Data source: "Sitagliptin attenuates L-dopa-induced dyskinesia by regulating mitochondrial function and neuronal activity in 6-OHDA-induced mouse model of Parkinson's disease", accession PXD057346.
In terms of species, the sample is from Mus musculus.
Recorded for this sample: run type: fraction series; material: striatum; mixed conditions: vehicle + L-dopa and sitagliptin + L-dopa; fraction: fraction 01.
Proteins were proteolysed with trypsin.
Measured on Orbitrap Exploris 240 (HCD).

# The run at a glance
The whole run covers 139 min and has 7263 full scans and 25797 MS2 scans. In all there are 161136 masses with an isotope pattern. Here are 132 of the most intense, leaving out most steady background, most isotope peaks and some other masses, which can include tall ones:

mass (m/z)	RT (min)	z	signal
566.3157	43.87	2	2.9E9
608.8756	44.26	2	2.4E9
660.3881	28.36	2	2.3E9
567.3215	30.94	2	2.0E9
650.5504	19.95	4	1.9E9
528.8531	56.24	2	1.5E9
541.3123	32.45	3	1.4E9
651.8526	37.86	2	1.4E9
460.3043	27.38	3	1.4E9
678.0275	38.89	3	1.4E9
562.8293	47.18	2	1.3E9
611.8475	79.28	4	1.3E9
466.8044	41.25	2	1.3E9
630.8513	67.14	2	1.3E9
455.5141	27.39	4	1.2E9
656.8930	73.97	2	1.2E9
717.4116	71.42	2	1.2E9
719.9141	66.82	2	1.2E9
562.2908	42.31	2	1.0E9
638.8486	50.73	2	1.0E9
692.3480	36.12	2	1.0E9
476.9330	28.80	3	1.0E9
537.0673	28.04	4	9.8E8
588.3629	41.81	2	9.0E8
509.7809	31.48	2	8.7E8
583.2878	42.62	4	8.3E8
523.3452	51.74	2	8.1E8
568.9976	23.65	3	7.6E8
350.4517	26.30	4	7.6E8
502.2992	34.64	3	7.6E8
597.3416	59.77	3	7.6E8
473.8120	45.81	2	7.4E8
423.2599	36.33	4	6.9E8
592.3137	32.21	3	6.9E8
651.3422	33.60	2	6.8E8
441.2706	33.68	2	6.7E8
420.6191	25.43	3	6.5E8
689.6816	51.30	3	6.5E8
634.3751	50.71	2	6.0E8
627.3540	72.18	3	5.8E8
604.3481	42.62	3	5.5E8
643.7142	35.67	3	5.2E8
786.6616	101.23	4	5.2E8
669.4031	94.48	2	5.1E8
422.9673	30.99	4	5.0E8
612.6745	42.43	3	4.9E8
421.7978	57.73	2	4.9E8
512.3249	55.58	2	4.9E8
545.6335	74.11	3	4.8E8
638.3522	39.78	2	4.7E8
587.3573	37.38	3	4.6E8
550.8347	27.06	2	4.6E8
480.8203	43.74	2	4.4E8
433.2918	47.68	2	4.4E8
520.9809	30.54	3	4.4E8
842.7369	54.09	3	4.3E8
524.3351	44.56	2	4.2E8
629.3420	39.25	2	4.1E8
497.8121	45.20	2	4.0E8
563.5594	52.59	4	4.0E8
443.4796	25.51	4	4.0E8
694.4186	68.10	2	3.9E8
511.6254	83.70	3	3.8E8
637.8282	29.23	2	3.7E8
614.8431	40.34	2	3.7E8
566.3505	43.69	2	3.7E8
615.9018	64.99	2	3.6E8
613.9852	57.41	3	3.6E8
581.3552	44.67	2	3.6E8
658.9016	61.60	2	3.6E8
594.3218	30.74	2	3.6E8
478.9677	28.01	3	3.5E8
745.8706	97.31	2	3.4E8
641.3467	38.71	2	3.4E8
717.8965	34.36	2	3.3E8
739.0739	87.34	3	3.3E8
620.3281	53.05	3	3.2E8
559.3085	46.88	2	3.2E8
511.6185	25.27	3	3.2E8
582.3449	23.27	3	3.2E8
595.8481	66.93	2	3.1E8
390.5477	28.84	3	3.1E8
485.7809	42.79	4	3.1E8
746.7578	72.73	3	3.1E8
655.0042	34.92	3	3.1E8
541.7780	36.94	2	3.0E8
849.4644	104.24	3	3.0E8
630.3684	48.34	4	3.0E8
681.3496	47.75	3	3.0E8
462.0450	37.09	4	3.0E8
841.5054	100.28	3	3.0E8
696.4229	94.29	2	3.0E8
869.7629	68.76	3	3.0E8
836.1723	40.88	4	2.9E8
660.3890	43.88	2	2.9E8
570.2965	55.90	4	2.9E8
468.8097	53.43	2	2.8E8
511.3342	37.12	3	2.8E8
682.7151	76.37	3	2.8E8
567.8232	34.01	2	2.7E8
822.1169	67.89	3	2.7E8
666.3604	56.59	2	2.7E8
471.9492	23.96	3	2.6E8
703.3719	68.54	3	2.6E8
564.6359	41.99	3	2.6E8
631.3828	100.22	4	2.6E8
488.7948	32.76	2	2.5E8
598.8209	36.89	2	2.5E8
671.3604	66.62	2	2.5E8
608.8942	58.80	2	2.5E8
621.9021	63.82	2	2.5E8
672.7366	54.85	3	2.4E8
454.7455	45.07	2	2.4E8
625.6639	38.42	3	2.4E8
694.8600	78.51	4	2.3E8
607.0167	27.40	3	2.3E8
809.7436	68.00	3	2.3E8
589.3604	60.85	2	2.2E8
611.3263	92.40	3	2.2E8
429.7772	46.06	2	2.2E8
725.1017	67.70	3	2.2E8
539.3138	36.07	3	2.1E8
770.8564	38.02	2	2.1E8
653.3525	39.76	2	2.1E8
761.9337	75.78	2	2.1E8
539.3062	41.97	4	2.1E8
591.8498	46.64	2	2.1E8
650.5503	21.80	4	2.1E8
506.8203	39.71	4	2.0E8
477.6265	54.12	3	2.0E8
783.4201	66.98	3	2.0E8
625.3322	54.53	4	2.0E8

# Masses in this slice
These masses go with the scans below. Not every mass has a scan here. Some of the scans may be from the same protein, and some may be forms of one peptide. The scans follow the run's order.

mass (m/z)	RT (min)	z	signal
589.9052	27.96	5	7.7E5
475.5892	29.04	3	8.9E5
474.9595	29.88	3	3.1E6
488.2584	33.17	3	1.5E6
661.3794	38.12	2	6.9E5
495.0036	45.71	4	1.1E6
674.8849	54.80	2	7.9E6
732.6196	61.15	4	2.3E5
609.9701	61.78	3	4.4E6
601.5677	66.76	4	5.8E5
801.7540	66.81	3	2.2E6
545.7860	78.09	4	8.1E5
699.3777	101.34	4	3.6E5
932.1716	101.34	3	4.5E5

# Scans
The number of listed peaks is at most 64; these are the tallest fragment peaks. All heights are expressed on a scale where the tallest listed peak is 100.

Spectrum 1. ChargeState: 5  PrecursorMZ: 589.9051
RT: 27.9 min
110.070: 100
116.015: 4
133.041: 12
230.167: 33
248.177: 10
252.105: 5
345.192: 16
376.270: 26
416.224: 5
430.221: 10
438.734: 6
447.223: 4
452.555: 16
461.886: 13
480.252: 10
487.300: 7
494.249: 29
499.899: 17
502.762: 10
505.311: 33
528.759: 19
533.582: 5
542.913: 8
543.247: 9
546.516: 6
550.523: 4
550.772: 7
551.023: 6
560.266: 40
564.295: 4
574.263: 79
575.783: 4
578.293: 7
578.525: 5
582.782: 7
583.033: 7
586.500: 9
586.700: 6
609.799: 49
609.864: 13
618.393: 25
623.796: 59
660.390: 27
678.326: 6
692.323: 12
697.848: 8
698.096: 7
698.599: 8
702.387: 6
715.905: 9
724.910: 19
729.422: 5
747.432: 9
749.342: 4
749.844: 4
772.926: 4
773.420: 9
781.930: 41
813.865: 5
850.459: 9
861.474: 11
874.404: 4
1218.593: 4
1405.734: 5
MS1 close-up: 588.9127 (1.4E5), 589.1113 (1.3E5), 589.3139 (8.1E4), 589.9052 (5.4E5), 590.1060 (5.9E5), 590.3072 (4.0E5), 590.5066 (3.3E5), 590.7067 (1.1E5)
Assignment: (tmt)-N(deam)RTQEQC(cam)VHNETK(tmt)NELEK(tmt)
Chance of being right: 0.99
Competing matches: none
Source protein: Dynamin-like GTPase OPA1, mitochondrial (Opa1, P58281)
Peak labels:
110.070,immonium H
574.263,b7^2
623.796,b8^2
781.930,y9^2
230.167,intact tag
505.311,y2
494.249,b6^2
660.390,y7^2
376.270,y1
618.393,y3
724.910,y8^2
499.899,b10^3
345.192,b1
609.864,y6^2
461.886,b9^3
692.323,b9^2
133.041,immonium C(cam)
861.474,y5
430.221,b5^2
543.247,b11^3 13C
586.500,parent-17^5
715.905,y8-18^2
747.432,y4
773.420,y9-17^2
850.459,y10^2
542.913,b11^3
487.300,y2-18
586.700,parent-17^5 13C
702.387,NETK(tmt) internal
729.422,y4-18
813.865,b11^2
252.105,HN internal
749.844,b10^2 13C
749.342,b10^2
772.926,y9-18^2

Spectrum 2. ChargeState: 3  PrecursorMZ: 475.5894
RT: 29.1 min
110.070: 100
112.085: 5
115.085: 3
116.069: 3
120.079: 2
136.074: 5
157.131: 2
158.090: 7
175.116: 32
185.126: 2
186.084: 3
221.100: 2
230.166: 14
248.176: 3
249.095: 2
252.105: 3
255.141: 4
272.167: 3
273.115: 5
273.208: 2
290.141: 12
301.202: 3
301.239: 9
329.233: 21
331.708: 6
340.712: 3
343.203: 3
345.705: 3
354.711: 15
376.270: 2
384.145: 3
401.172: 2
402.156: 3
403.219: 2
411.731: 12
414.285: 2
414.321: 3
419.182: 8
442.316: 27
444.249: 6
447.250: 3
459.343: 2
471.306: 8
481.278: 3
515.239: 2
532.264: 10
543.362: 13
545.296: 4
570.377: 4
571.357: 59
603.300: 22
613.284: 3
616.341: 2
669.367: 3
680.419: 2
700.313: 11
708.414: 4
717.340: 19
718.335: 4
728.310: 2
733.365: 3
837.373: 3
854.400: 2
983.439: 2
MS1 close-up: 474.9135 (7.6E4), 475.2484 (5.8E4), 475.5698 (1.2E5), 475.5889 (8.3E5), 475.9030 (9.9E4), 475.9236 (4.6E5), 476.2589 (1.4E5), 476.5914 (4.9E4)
Assignment: (tmt)-VIQ(deam)HNALEDR
Chance of being right: 0.99
Competing matches: none
Source protein: Dynamin-like GTPase OPA1, mitochondrial (Opa1, P58281)
Peak labels:
110.070,immonium H
571.357,b3
175.116,y1
442.316,b2
603.300,y5
329.233,b1
717.340,y6
354.711,b4^2
230.166,intact tag
543.362,a3
290.141,y2
411.731,b5^2
700.313,y6-17
532.264,y4
301.239,a1
419.182,y3
158.090,y1-17
273.115,y2-17
112.085,immonium R-17
708.414,b4
414.321,a2
447.250,b6^2
837.373,y7-17
252.105,HN internal
402.156,y3-17
345.705,b4-18^2
186.084,NA internal
515.239,y4-17
854.400,y7
185.126,AL internal
680.419,a4
403.219,b5-17^2
401.172,y3-18
157.131,AL-28 internal
983.439,y8

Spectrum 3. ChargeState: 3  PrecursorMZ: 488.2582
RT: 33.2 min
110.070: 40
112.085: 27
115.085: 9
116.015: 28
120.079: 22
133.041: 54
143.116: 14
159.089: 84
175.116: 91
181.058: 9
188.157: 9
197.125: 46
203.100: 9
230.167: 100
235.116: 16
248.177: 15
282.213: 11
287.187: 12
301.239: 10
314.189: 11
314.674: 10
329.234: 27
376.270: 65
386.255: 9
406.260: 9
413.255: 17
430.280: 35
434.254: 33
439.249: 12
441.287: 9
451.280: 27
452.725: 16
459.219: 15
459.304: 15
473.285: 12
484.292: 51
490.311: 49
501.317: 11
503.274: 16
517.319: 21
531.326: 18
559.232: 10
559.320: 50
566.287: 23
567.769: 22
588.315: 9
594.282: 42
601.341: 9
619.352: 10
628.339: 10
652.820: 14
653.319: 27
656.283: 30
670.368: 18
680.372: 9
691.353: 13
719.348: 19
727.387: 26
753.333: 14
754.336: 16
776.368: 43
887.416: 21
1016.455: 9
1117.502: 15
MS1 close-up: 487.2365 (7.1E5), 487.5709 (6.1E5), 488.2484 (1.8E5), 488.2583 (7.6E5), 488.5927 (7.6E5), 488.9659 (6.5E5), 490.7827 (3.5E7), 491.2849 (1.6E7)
Assignment: (tmt)-VTEC(cam)GWAVRR
Chance of being right: 0.99
Competing matches: none
Source protein: Cyclin-G-associated kinase (Gak, Q99KY4)
Peak labels:
230.167,intact tag
175.116,y1
159.089,immonium W
133.041,immonium C(cam)
484.292,y4-17
559.320,b3
776.368,b5
430.280,b2
329.234,b1
112.085,immonium R-17
727.387,y6-17
567.769,y9^2
887.416,y7-17
719.348,b4
531.326,a3
670.368,y5-17
413.255,y3-17
452.725,y7^2
1117.502,y9-17
691.353,a4
501.317,y4
314.189,y2-17
301.239,a1
1016.455,y8-17
Further peaks fit a co-eluting peptide: (tmt)-GFC(cam)LPPHC(cam)SR [z=3] - b2 434.254, y4 559.232, b3 594.282, y5 656.283, y6 753.333

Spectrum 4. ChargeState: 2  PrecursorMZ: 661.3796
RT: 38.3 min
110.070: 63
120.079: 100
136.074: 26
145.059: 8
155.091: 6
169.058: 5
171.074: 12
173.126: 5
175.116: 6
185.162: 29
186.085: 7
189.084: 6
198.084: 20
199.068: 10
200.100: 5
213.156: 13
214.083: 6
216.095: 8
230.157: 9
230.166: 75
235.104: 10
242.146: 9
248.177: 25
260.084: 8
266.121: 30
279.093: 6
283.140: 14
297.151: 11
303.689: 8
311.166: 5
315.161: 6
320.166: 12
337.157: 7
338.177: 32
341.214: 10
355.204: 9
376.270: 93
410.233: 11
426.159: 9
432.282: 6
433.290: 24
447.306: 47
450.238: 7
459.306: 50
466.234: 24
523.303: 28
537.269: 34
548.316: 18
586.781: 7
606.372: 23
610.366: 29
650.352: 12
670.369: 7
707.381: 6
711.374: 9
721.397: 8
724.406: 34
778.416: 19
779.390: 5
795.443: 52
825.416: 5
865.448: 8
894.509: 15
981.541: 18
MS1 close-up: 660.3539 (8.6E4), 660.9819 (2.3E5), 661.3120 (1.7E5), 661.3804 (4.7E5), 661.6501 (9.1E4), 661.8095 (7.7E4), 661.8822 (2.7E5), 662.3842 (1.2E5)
Assignment: VIQSVANYAK(tmt)
Chance of being right: 0.99
Competing matches: none
Source protein: Cyclin-G-associated kinase (Gak, Q99KY4)
Peak labels:
376.270,y1
230.166,intact tag
795.443,y5
447.306,y2
724.406,y4
610.366,y3
185.162,a2
136.074,immonium Y
778.416,y5-17
981.541,y7
894.509,y6
213.156,b2
297.151,QSV-18 internal
410.233,b4-18
341.214,b3
707.381,y4-17
315.161,QSV internal

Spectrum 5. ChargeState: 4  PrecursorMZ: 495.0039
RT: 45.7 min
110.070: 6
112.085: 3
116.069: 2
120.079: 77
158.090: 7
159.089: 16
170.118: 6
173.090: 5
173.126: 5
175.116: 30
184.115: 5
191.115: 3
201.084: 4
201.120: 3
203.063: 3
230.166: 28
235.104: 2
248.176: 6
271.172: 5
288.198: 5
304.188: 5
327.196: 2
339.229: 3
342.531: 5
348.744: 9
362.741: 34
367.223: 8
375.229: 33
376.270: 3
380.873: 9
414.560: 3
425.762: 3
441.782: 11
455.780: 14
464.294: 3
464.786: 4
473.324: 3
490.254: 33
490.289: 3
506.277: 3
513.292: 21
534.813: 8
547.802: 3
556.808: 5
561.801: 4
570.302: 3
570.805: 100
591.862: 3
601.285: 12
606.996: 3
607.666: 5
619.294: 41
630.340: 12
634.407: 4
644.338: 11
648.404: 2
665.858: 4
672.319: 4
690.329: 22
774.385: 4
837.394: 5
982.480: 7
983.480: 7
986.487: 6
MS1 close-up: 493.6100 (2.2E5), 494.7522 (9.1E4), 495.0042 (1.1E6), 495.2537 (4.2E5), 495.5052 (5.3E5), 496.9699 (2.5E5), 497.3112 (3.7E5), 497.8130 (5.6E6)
Assignment: (tmt)-HK(tmt)WN(deam)DFAEDSLR
Chance of being right: 0.99
Competing matches: none
Source protein: Dynamin-like GTPase OPA1, mitochondrial (Opa1, P58281)
Peak labels:
570.805,b5^2
120.079,immonium F
619.294,y5
362.741,b2^2
490.254,y4
375.229,y3
175.116,y1
230.166,intact tag
690.329,y6
513.292,b4^2
159.089,immonium W
455.780,b3^2
601.285,y5-18
644.338,b6^2
380.873,b5^3
367.223,b1
158.090,y1-17
110.070,immonium H
173.126,SL-28 internal
184.115,b1^2
342.531,b4^3
288.198,y2
271.172,y2-17
304.188,b3^3
837.394,y7
173.090,AE-28 internal
774.385,K(tmt)WN(deam)D internal
201.084,AE internal
672.319,y6-18
561.801,b5-18^2
203.063,DS internal
112.085,immonium R-17
201.120,SL internal
339.229,a1

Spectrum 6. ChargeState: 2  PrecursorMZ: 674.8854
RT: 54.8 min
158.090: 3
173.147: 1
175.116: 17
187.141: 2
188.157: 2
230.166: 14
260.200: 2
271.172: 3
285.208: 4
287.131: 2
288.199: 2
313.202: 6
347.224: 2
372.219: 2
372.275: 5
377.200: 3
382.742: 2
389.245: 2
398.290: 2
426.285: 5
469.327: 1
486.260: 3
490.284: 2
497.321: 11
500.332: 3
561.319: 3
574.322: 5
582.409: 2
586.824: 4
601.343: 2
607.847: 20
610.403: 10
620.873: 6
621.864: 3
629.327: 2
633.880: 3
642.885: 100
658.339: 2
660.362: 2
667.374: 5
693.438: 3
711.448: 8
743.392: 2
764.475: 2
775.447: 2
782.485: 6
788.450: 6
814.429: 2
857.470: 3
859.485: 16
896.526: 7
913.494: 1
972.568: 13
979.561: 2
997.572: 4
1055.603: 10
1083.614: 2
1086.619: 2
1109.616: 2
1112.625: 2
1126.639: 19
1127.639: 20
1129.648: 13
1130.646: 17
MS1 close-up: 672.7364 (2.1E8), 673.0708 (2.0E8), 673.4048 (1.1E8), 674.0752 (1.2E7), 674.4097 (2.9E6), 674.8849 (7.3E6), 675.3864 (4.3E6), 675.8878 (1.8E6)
Assignment: (tmt)-M(ox)LAITANTLR
Chance of being right: 0.99
Competing matches: none
Source protein: Dynamin-like GTPase OPA1, mitochondrial (Opa1, P58281)
Peak labels:
642.885,parent-64^2
175.116,y1
859.485,y8
230.166,intact tag
972.568,y9
497.321,b3-64
610.403,b4-64
711.448,b5-64
896.526,b7-64
788.450,y7
782.485,b6-64
426.285,b2-64
574.322,y5
997.572,b8-64
561.319,b3
377.200,b1
271.172,y2-17
158.090,y1-17
486.260,y4-17
490.284,b2
288.199,y2
775.447,b5
372.219,y3-17
658.339,y6-17
389.245,y3

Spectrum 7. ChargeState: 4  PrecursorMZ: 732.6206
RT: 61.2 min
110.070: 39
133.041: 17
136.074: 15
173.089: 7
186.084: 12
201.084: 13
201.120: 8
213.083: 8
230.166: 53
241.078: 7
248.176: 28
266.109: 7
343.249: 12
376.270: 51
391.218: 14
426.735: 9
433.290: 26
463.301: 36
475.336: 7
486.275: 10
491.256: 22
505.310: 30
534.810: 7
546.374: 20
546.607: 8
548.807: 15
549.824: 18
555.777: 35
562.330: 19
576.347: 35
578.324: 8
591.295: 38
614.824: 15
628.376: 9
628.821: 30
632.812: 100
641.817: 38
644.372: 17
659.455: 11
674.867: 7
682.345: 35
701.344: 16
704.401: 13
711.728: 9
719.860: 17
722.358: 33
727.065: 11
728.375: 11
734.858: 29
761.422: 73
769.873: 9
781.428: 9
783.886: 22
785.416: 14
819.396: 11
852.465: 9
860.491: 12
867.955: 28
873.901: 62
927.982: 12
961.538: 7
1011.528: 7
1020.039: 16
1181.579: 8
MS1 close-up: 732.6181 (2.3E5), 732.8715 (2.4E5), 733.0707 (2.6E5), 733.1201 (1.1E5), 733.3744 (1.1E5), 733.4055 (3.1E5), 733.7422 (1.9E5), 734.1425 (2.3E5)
Assignment: (tmt)-VTVDHAEEATVGQAEEATVGQAEK(tmt)
Chance of being right: 0.99
Competing matches: none
Source protein: A-kinase anchor protein 5 (Akap5, D3YVF0)
Peak labels:
632.812,b10-18^2
761.422,y5
230.166,intact tag
376.270,y1
110.070,immonium H
591.295,b9^2
641.817,b10^2
682.345,b11-18^2
555.777,b8^2
576.347,y3
505.310,y2
783.886,b13^2
491.256,b7^2
644.372,b4
719.860,b12^2
391.218,b5^2
201.084,AE internal
704.401,y4
186.084,GQ internal
860.491,y6
426.735,b6^2
781.428,b5
852.465,b6
201.120,TV internal
1181.579,b9
173.089,AT internal
961.538,y7

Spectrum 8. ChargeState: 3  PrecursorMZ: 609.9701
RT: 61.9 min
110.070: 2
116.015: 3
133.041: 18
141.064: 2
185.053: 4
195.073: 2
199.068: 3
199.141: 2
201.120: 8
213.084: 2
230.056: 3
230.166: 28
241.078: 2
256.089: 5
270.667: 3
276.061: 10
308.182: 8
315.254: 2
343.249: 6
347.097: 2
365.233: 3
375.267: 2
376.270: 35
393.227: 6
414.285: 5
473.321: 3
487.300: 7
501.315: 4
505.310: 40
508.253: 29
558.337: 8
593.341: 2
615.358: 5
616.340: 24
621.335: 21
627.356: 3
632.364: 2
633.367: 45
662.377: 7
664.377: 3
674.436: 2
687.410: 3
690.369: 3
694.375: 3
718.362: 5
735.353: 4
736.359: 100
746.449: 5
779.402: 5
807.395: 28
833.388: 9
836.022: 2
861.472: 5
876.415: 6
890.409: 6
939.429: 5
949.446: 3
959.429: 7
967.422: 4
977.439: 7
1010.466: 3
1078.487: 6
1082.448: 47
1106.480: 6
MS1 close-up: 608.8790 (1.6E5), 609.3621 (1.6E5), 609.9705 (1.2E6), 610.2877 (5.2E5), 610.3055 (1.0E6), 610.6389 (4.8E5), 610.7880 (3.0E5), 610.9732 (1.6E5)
Assignment: (tmt)-YDLDAC(cam)DIQEK(tmt)
Chance of being right: 0.99
Competing matches: none
Source protein: Cyclin-G-associated kinase (Gak, Q99KY4)
Peak labels:
736.359,b4
1082.448,b7
633.367,y3
505.310,y2
376.270,y1
508.253,b2
807.395,b5
230.166,intact tag
616.340,y3-17
621.335,b3
133.041,immonium C(cam)
276.061,C(cam)D internal
308.182,y3-18^2
487.300,y2-18
393.227,b1
746.449,y4
861.472,y5
615.358,y3-18
779.402,a5
939.429,a6
967.422,b6
365.233,a1
347.097,DAC(cam) internal
593.341,a3

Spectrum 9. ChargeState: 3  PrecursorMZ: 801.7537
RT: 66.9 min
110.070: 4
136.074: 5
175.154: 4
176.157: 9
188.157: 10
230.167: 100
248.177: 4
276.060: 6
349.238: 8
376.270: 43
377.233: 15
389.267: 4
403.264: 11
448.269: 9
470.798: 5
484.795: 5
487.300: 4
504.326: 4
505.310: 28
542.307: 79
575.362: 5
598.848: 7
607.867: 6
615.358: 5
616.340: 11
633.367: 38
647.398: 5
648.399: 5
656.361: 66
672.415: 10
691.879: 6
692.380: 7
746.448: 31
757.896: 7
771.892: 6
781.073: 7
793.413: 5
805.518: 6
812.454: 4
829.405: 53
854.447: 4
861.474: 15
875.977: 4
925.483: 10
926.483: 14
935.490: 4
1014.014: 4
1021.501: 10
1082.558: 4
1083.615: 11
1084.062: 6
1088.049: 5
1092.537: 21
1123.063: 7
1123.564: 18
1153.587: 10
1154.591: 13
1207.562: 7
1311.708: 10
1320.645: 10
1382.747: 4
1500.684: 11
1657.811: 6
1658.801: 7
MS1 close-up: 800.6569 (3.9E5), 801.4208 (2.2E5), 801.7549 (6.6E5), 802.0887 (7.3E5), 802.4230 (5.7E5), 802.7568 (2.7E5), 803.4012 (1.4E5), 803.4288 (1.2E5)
Compared with scan 8, this peptide measures about 575.35 Da heavier. Recurring here: that scan's y1, y2, y3, y4 and y5. Moved by the same mass: scan 8's b2 to 1083.615 (b5 here), b4 to 1311.708 (b7 here), b5 to 1382.747 (b8 here), b7 to 1657.811 (b10 here).
Assignment: (tmt)-FAK(tmt)YDLDAC(cam)DIQEK(tmt)
Chance of being right: 0.99
Competing matches: none
Source protein: Cyclin-G-associated kinase (Gak, Q99KY4)
Peak labels:
230.167,intact tag
542.307,b5^2
656.361,b7^2
829.405,b10^2
376.270,y1
633.367,y3
746.448,y4
505.310,y2
1092.537,y7
861.474,y5
377.233,b1
616.340,y3-17
1083.615,b5
403.264,b3^2
1320.645,y9
1021.501,y6
1311.708,b7
448.269,b2
349.238,a1
692.380,b8^2 13C
1658.801,b10 13C
598.848,b6^2
1207.562,y8
771.892,b9^2
691.879,b8^2
1657.811,b10
276.060,C(cam)D internal
805.518,b3
136.074,immonium Y
484.795,b4^2
615.358,y3-18
487.300,y2-18
1014.014,y13^2
1382.747,b8

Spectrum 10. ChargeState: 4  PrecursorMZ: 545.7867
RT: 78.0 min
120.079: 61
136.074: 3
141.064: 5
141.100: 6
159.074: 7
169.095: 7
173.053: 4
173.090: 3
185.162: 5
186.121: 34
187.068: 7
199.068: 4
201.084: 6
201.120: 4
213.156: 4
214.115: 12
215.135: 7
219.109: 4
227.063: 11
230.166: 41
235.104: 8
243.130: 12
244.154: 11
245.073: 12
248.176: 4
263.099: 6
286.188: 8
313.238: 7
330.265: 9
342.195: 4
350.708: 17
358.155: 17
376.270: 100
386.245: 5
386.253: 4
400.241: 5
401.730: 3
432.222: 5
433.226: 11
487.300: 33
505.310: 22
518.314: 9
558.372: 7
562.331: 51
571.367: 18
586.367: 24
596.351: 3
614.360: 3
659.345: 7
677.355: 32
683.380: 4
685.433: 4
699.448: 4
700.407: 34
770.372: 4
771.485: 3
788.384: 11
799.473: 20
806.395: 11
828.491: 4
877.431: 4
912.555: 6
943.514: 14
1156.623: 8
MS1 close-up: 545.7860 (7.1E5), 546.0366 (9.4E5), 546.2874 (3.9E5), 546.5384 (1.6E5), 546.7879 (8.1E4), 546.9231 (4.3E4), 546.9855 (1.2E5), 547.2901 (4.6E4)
Assignment: NVK(tmt)EVLEDFAEDGEK(tmt)
Chance of being right: 0.99
Competing matches: none
Source protein: Dynamin-like GTPase OPA1, mitochondrial (Opa1, P58281)
Peak labels:
376.270,y1
120.079,immonium F
562.331,y3
230.166,intact tag
700.407,b4
186.121,a2
487.300,y2-18
677.355,y4
586.367,VK(tmt)E internal
505.310,y2
799.473,b5
571.367,b3
350.708,b4^2
358.155,LED internal
243.130,LE internal
214.115,b2
245.073,ED internal
227.063,ED-18 internal
788.384,y5-18
244.154,y2-18^2
806.395,y5
286.188,b3^2
235.104,DF-28 internal
1156.623,b8
659.345,y4-18
215.135,LE-28 internal
159.074,GE-28 internal
187.068,GE internal
912.555,b6
263.099,DF internal
201.084,AE internal
185.162,VL-28 internal
400.241,b5^2
173.053,DG internal
699.448,K(tmt)EVL internal
683.380,b4-17
219.109,FA internal
685.433,VK(tmt)EV internal
213.156,VL internal
342.195,b4-17^2
877.431,y6
771.485,a5
173.090,AE-28 internal

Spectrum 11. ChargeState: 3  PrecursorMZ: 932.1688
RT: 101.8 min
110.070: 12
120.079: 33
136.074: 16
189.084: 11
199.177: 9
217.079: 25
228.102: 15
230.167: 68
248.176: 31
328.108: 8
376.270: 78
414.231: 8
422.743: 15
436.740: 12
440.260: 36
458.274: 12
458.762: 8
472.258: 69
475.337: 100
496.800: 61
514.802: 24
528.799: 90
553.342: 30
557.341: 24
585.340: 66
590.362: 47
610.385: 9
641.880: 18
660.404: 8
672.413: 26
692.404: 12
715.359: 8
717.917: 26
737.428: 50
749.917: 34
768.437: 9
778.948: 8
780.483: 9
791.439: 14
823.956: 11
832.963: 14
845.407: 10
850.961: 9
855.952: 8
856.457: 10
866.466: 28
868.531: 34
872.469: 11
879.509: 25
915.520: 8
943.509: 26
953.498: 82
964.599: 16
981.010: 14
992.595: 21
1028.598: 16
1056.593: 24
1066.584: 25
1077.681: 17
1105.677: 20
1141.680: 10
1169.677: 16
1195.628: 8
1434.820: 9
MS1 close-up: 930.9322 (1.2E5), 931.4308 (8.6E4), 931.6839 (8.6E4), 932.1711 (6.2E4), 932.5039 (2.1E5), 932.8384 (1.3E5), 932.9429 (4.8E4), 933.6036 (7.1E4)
Assignment: (tmt)-RM(ox)EPIAIIITDTEISEFDVK(tmt)
Chance of being right: 0.99
Competing matches: none
Source protein: A-kinase anchor protein 5 (Akap5, D3YVF0)
Peak labels:
475.337,y2
528.799,b7^2
953.498,y6
376.270,y1
472.258,b6^2
230.167,intact tag
585.340,b8^2
737.428,y4
590.362,y3
749.917,b11^2
120.079,immonium F
866.466,y5
943.509,b6
1066.584,y7
217.079,TD internal
879.509,b6-64
1056.593,b7
992.595,b7-64
1105.677,b8-64
641.880,b9^2
1028.598,a7
1169.677,b8
791.439,b12-18^2
692.404,b10^2
436.740,b5^2
189.084,TD-28 internal
872.469,b5
856.457,b13-18^2 13C
1141.680,a8
855.952,b13-18^2
915.520,a6
1195.628,y8

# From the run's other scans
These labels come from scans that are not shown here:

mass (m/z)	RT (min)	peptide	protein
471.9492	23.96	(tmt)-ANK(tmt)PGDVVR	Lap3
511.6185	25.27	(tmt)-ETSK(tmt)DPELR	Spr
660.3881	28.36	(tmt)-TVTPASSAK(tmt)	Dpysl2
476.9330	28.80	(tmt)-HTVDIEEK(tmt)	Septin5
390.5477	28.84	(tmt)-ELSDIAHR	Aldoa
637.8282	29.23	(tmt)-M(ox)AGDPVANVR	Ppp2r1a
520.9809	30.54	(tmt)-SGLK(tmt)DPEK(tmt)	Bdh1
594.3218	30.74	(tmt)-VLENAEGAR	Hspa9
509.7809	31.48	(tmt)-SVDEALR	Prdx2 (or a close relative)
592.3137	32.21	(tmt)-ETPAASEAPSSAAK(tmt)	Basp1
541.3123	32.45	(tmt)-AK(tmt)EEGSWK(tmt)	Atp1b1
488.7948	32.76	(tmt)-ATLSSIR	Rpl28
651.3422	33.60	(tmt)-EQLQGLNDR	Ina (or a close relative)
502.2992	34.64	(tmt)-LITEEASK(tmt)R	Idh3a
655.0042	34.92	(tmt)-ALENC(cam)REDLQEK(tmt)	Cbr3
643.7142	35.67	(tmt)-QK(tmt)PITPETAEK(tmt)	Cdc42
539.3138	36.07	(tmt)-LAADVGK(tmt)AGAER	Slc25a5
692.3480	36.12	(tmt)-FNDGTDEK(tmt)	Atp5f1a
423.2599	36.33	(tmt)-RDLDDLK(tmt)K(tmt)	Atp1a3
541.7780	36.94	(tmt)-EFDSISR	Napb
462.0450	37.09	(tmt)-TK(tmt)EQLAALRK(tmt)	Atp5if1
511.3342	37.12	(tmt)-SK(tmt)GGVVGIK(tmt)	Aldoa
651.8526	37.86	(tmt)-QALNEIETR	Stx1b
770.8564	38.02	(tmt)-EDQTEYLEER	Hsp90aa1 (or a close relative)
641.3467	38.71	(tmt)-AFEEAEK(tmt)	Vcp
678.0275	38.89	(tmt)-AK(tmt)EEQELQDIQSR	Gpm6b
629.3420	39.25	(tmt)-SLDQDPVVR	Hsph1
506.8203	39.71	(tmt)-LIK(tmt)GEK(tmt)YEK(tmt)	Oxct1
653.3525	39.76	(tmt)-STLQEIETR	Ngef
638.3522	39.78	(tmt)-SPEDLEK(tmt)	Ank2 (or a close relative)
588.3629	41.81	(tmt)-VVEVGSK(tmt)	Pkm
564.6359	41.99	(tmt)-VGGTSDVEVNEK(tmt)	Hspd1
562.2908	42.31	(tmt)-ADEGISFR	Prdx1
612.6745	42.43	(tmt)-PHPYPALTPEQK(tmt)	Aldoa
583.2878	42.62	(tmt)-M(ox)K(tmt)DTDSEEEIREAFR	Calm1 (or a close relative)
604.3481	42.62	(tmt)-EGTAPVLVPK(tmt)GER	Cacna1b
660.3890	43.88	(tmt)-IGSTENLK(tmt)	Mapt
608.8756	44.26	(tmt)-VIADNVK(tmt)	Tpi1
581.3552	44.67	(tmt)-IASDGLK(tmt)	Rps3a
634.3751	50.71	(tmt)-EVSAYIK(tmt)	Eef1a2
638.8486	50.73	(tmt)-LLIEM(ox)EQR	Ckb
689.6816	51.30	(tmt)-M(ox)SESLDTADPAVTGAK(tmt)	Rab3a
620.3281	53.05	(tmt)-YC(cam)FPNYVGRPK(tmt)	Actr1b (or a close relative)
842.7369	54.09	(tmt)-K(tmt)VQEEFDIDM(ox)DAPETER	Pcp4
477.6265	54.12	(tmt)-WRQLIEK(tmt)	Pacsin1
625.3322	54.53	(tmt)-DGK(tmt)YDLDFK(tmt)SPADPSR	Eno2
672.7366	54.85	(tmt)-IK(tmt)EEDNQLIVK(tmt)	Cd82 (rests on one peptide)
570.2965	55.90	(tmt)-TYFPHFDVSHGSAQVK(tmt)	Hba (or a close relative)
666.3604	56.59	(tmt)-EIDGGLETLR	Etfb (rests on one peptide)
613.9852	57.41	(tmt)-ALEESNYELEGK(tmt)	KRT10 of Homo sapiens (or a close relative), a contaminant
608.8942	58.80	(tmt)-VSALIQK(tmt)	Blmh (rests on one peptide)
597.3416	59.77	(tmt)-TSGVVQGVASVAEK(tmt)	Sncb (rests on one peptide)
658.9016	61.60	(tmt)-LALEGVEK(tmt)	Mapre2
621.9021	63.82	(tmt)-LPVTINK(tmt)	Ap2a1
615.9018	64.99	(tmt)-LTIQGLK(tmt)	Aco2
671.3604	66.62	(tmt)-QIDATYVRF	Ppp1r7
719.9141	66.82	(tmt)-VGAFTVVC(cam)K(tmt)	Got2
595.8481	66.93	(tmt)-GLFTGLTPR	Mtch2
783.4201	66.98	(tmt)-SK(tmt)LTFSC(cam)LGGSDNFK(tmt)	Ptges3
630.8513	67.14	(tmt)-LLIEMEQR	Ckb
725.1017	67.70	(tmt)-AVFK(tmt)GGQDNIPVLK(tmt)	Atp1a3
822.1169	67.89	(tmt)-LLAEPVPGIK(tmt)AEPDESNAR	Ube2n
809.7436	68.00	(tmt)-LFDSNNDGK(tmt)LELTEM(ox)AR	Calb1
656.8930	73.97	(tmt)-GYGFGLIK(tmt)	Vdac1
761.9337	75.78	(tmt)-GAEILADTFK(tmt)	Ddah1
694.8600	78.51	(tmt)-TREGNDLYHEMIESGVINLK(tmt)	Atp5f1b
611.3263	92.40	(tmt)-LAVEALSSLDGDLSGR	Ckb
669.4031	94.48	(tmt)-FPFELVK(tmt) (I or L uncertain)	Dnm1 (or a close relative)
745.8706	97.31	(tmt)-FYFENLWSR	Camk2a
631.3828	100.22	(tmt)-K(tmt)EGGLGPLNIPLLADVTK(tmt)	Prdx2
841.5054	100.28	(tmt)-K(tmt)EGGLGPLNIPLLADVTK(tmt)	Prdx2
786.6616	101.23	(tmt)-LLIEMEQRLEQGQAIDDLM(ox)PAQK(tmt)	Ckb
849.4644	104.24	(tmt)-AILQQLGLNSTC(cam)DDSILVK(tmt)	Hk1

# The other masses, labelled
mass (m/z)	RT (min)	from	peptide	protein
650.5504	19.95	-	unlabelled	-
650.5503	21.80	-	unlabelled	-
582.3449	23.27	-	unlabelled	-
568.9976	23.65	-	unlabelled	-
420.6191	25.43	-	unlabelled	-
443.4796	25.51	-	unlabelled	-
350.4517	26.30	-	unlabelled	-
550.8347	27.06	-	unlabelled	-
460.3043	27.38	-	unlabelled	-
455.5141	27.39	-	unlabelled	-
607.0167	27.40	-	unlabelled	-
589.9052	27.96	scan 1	(tmt)-N(deam)RTQEQC(cam)VHNETK(tmt)NELEK(tmt)	Opa1
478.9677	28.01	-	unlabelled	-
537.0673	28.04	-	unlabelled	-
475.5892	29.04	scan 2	(tmt)-VIQ(deam)HNALEDR	Opa1
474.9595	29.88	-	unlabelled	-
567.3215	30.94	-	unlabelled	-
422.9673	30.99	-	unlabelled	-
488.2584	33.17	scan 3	(tmt)-VTEC(cam)GWAVRR	Gak
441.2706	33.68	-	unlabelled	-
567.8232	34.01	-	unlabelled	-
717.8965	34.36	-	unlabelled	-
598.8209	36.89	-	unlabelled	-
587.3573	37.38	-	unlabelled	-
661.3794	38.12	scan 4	VIQSVANYAK(tmt)	Gak
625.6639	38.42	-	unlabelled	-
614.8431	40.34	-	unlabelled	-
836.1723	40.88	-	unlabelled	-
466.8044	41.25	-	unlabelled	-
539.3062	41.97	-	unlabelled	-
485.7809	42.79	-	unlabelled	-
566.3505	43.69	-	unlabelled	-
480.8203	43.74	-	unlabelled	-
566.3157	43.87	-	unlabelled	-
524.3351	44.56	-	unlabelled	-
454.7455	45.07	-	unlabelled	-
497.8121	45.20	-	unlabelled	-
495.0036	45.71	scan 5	(tmt)-HK(tmt)WN(deam)DFAEDSLR	Opa1
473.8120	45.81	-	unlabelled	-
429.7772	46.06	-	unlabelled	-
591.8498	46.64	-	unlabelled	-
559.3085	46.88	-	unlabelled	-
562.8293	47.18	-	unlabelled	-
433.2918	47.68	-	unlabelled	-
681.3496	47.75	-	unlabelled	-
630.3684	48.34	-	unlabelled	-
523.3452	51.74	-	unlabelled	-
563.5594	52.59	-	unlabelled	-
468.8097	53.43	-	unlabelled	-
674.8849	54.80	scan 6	(tmt)-M(ox)LAITANTLR	Opa1
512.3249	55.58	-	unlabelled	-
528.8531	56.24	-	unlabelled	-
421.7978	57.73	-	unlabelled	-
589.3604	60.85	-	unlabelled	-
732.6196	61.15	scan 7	(tmt)-VTVDHAEEATVGQAEEATVGQAEK(tmt)	Akap5
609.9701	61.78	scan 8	(tmt)-YDLDAC(cam)DIQEK(tmt)	Gak
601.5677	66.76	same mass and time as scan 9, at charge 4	(tmt)-FAK(tmt)YDLDAC(cam)DIQEK(tmt)	Gak
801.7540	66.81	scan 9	(tmt)-FAK(tmt)YDLDAC(cam)DIQEK(tmt)	Gak
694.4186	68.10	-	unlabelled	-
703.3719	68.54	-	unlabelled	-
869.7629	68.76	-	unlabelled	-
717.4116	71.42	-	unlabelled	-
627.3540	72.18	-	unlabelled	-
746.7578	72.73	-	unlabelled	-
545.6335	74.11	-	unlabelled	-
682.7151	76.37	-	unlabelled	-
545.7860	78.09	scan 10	NVK(tmt)EVLEDFAEDGEK(tmt)	Opa1
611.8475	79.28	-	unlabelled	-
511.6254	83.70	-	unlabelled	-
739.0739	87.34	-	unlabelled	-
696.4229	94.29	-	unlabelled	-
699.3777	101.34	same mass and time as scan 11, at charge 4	(tmt)-RM(ox)EPIAIIITDTEISEFDVK(tmt)	Akap5
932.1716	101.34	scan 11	(tmt)-RM(ox)EPIAIIITDTEISEFDVK(tmt)	Akap5

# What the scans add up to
- Scans 1, 2, 5, 6 and 10: 5 peptides of Dynamin-like GTPase OPA1, mitochondrial (Opa1, P58281). These scans cover residues 712-733, 780-797, 886-895 and 909-923 of its 960 residues.
- Scans 3, 4, 8 and 9: 4 peptides of Cyclin-G-associated kinase (Gak, Q99KY4). These scans cover residues 394-403, 467-476 and 681-694 of its 1305 residues.
- Scans 7 and 11: 2 peptides of A-kinase anchor protein 5 (Akap5, D3YVF0). These scans cover residues 539-562 and 652-671 of its 745 residues.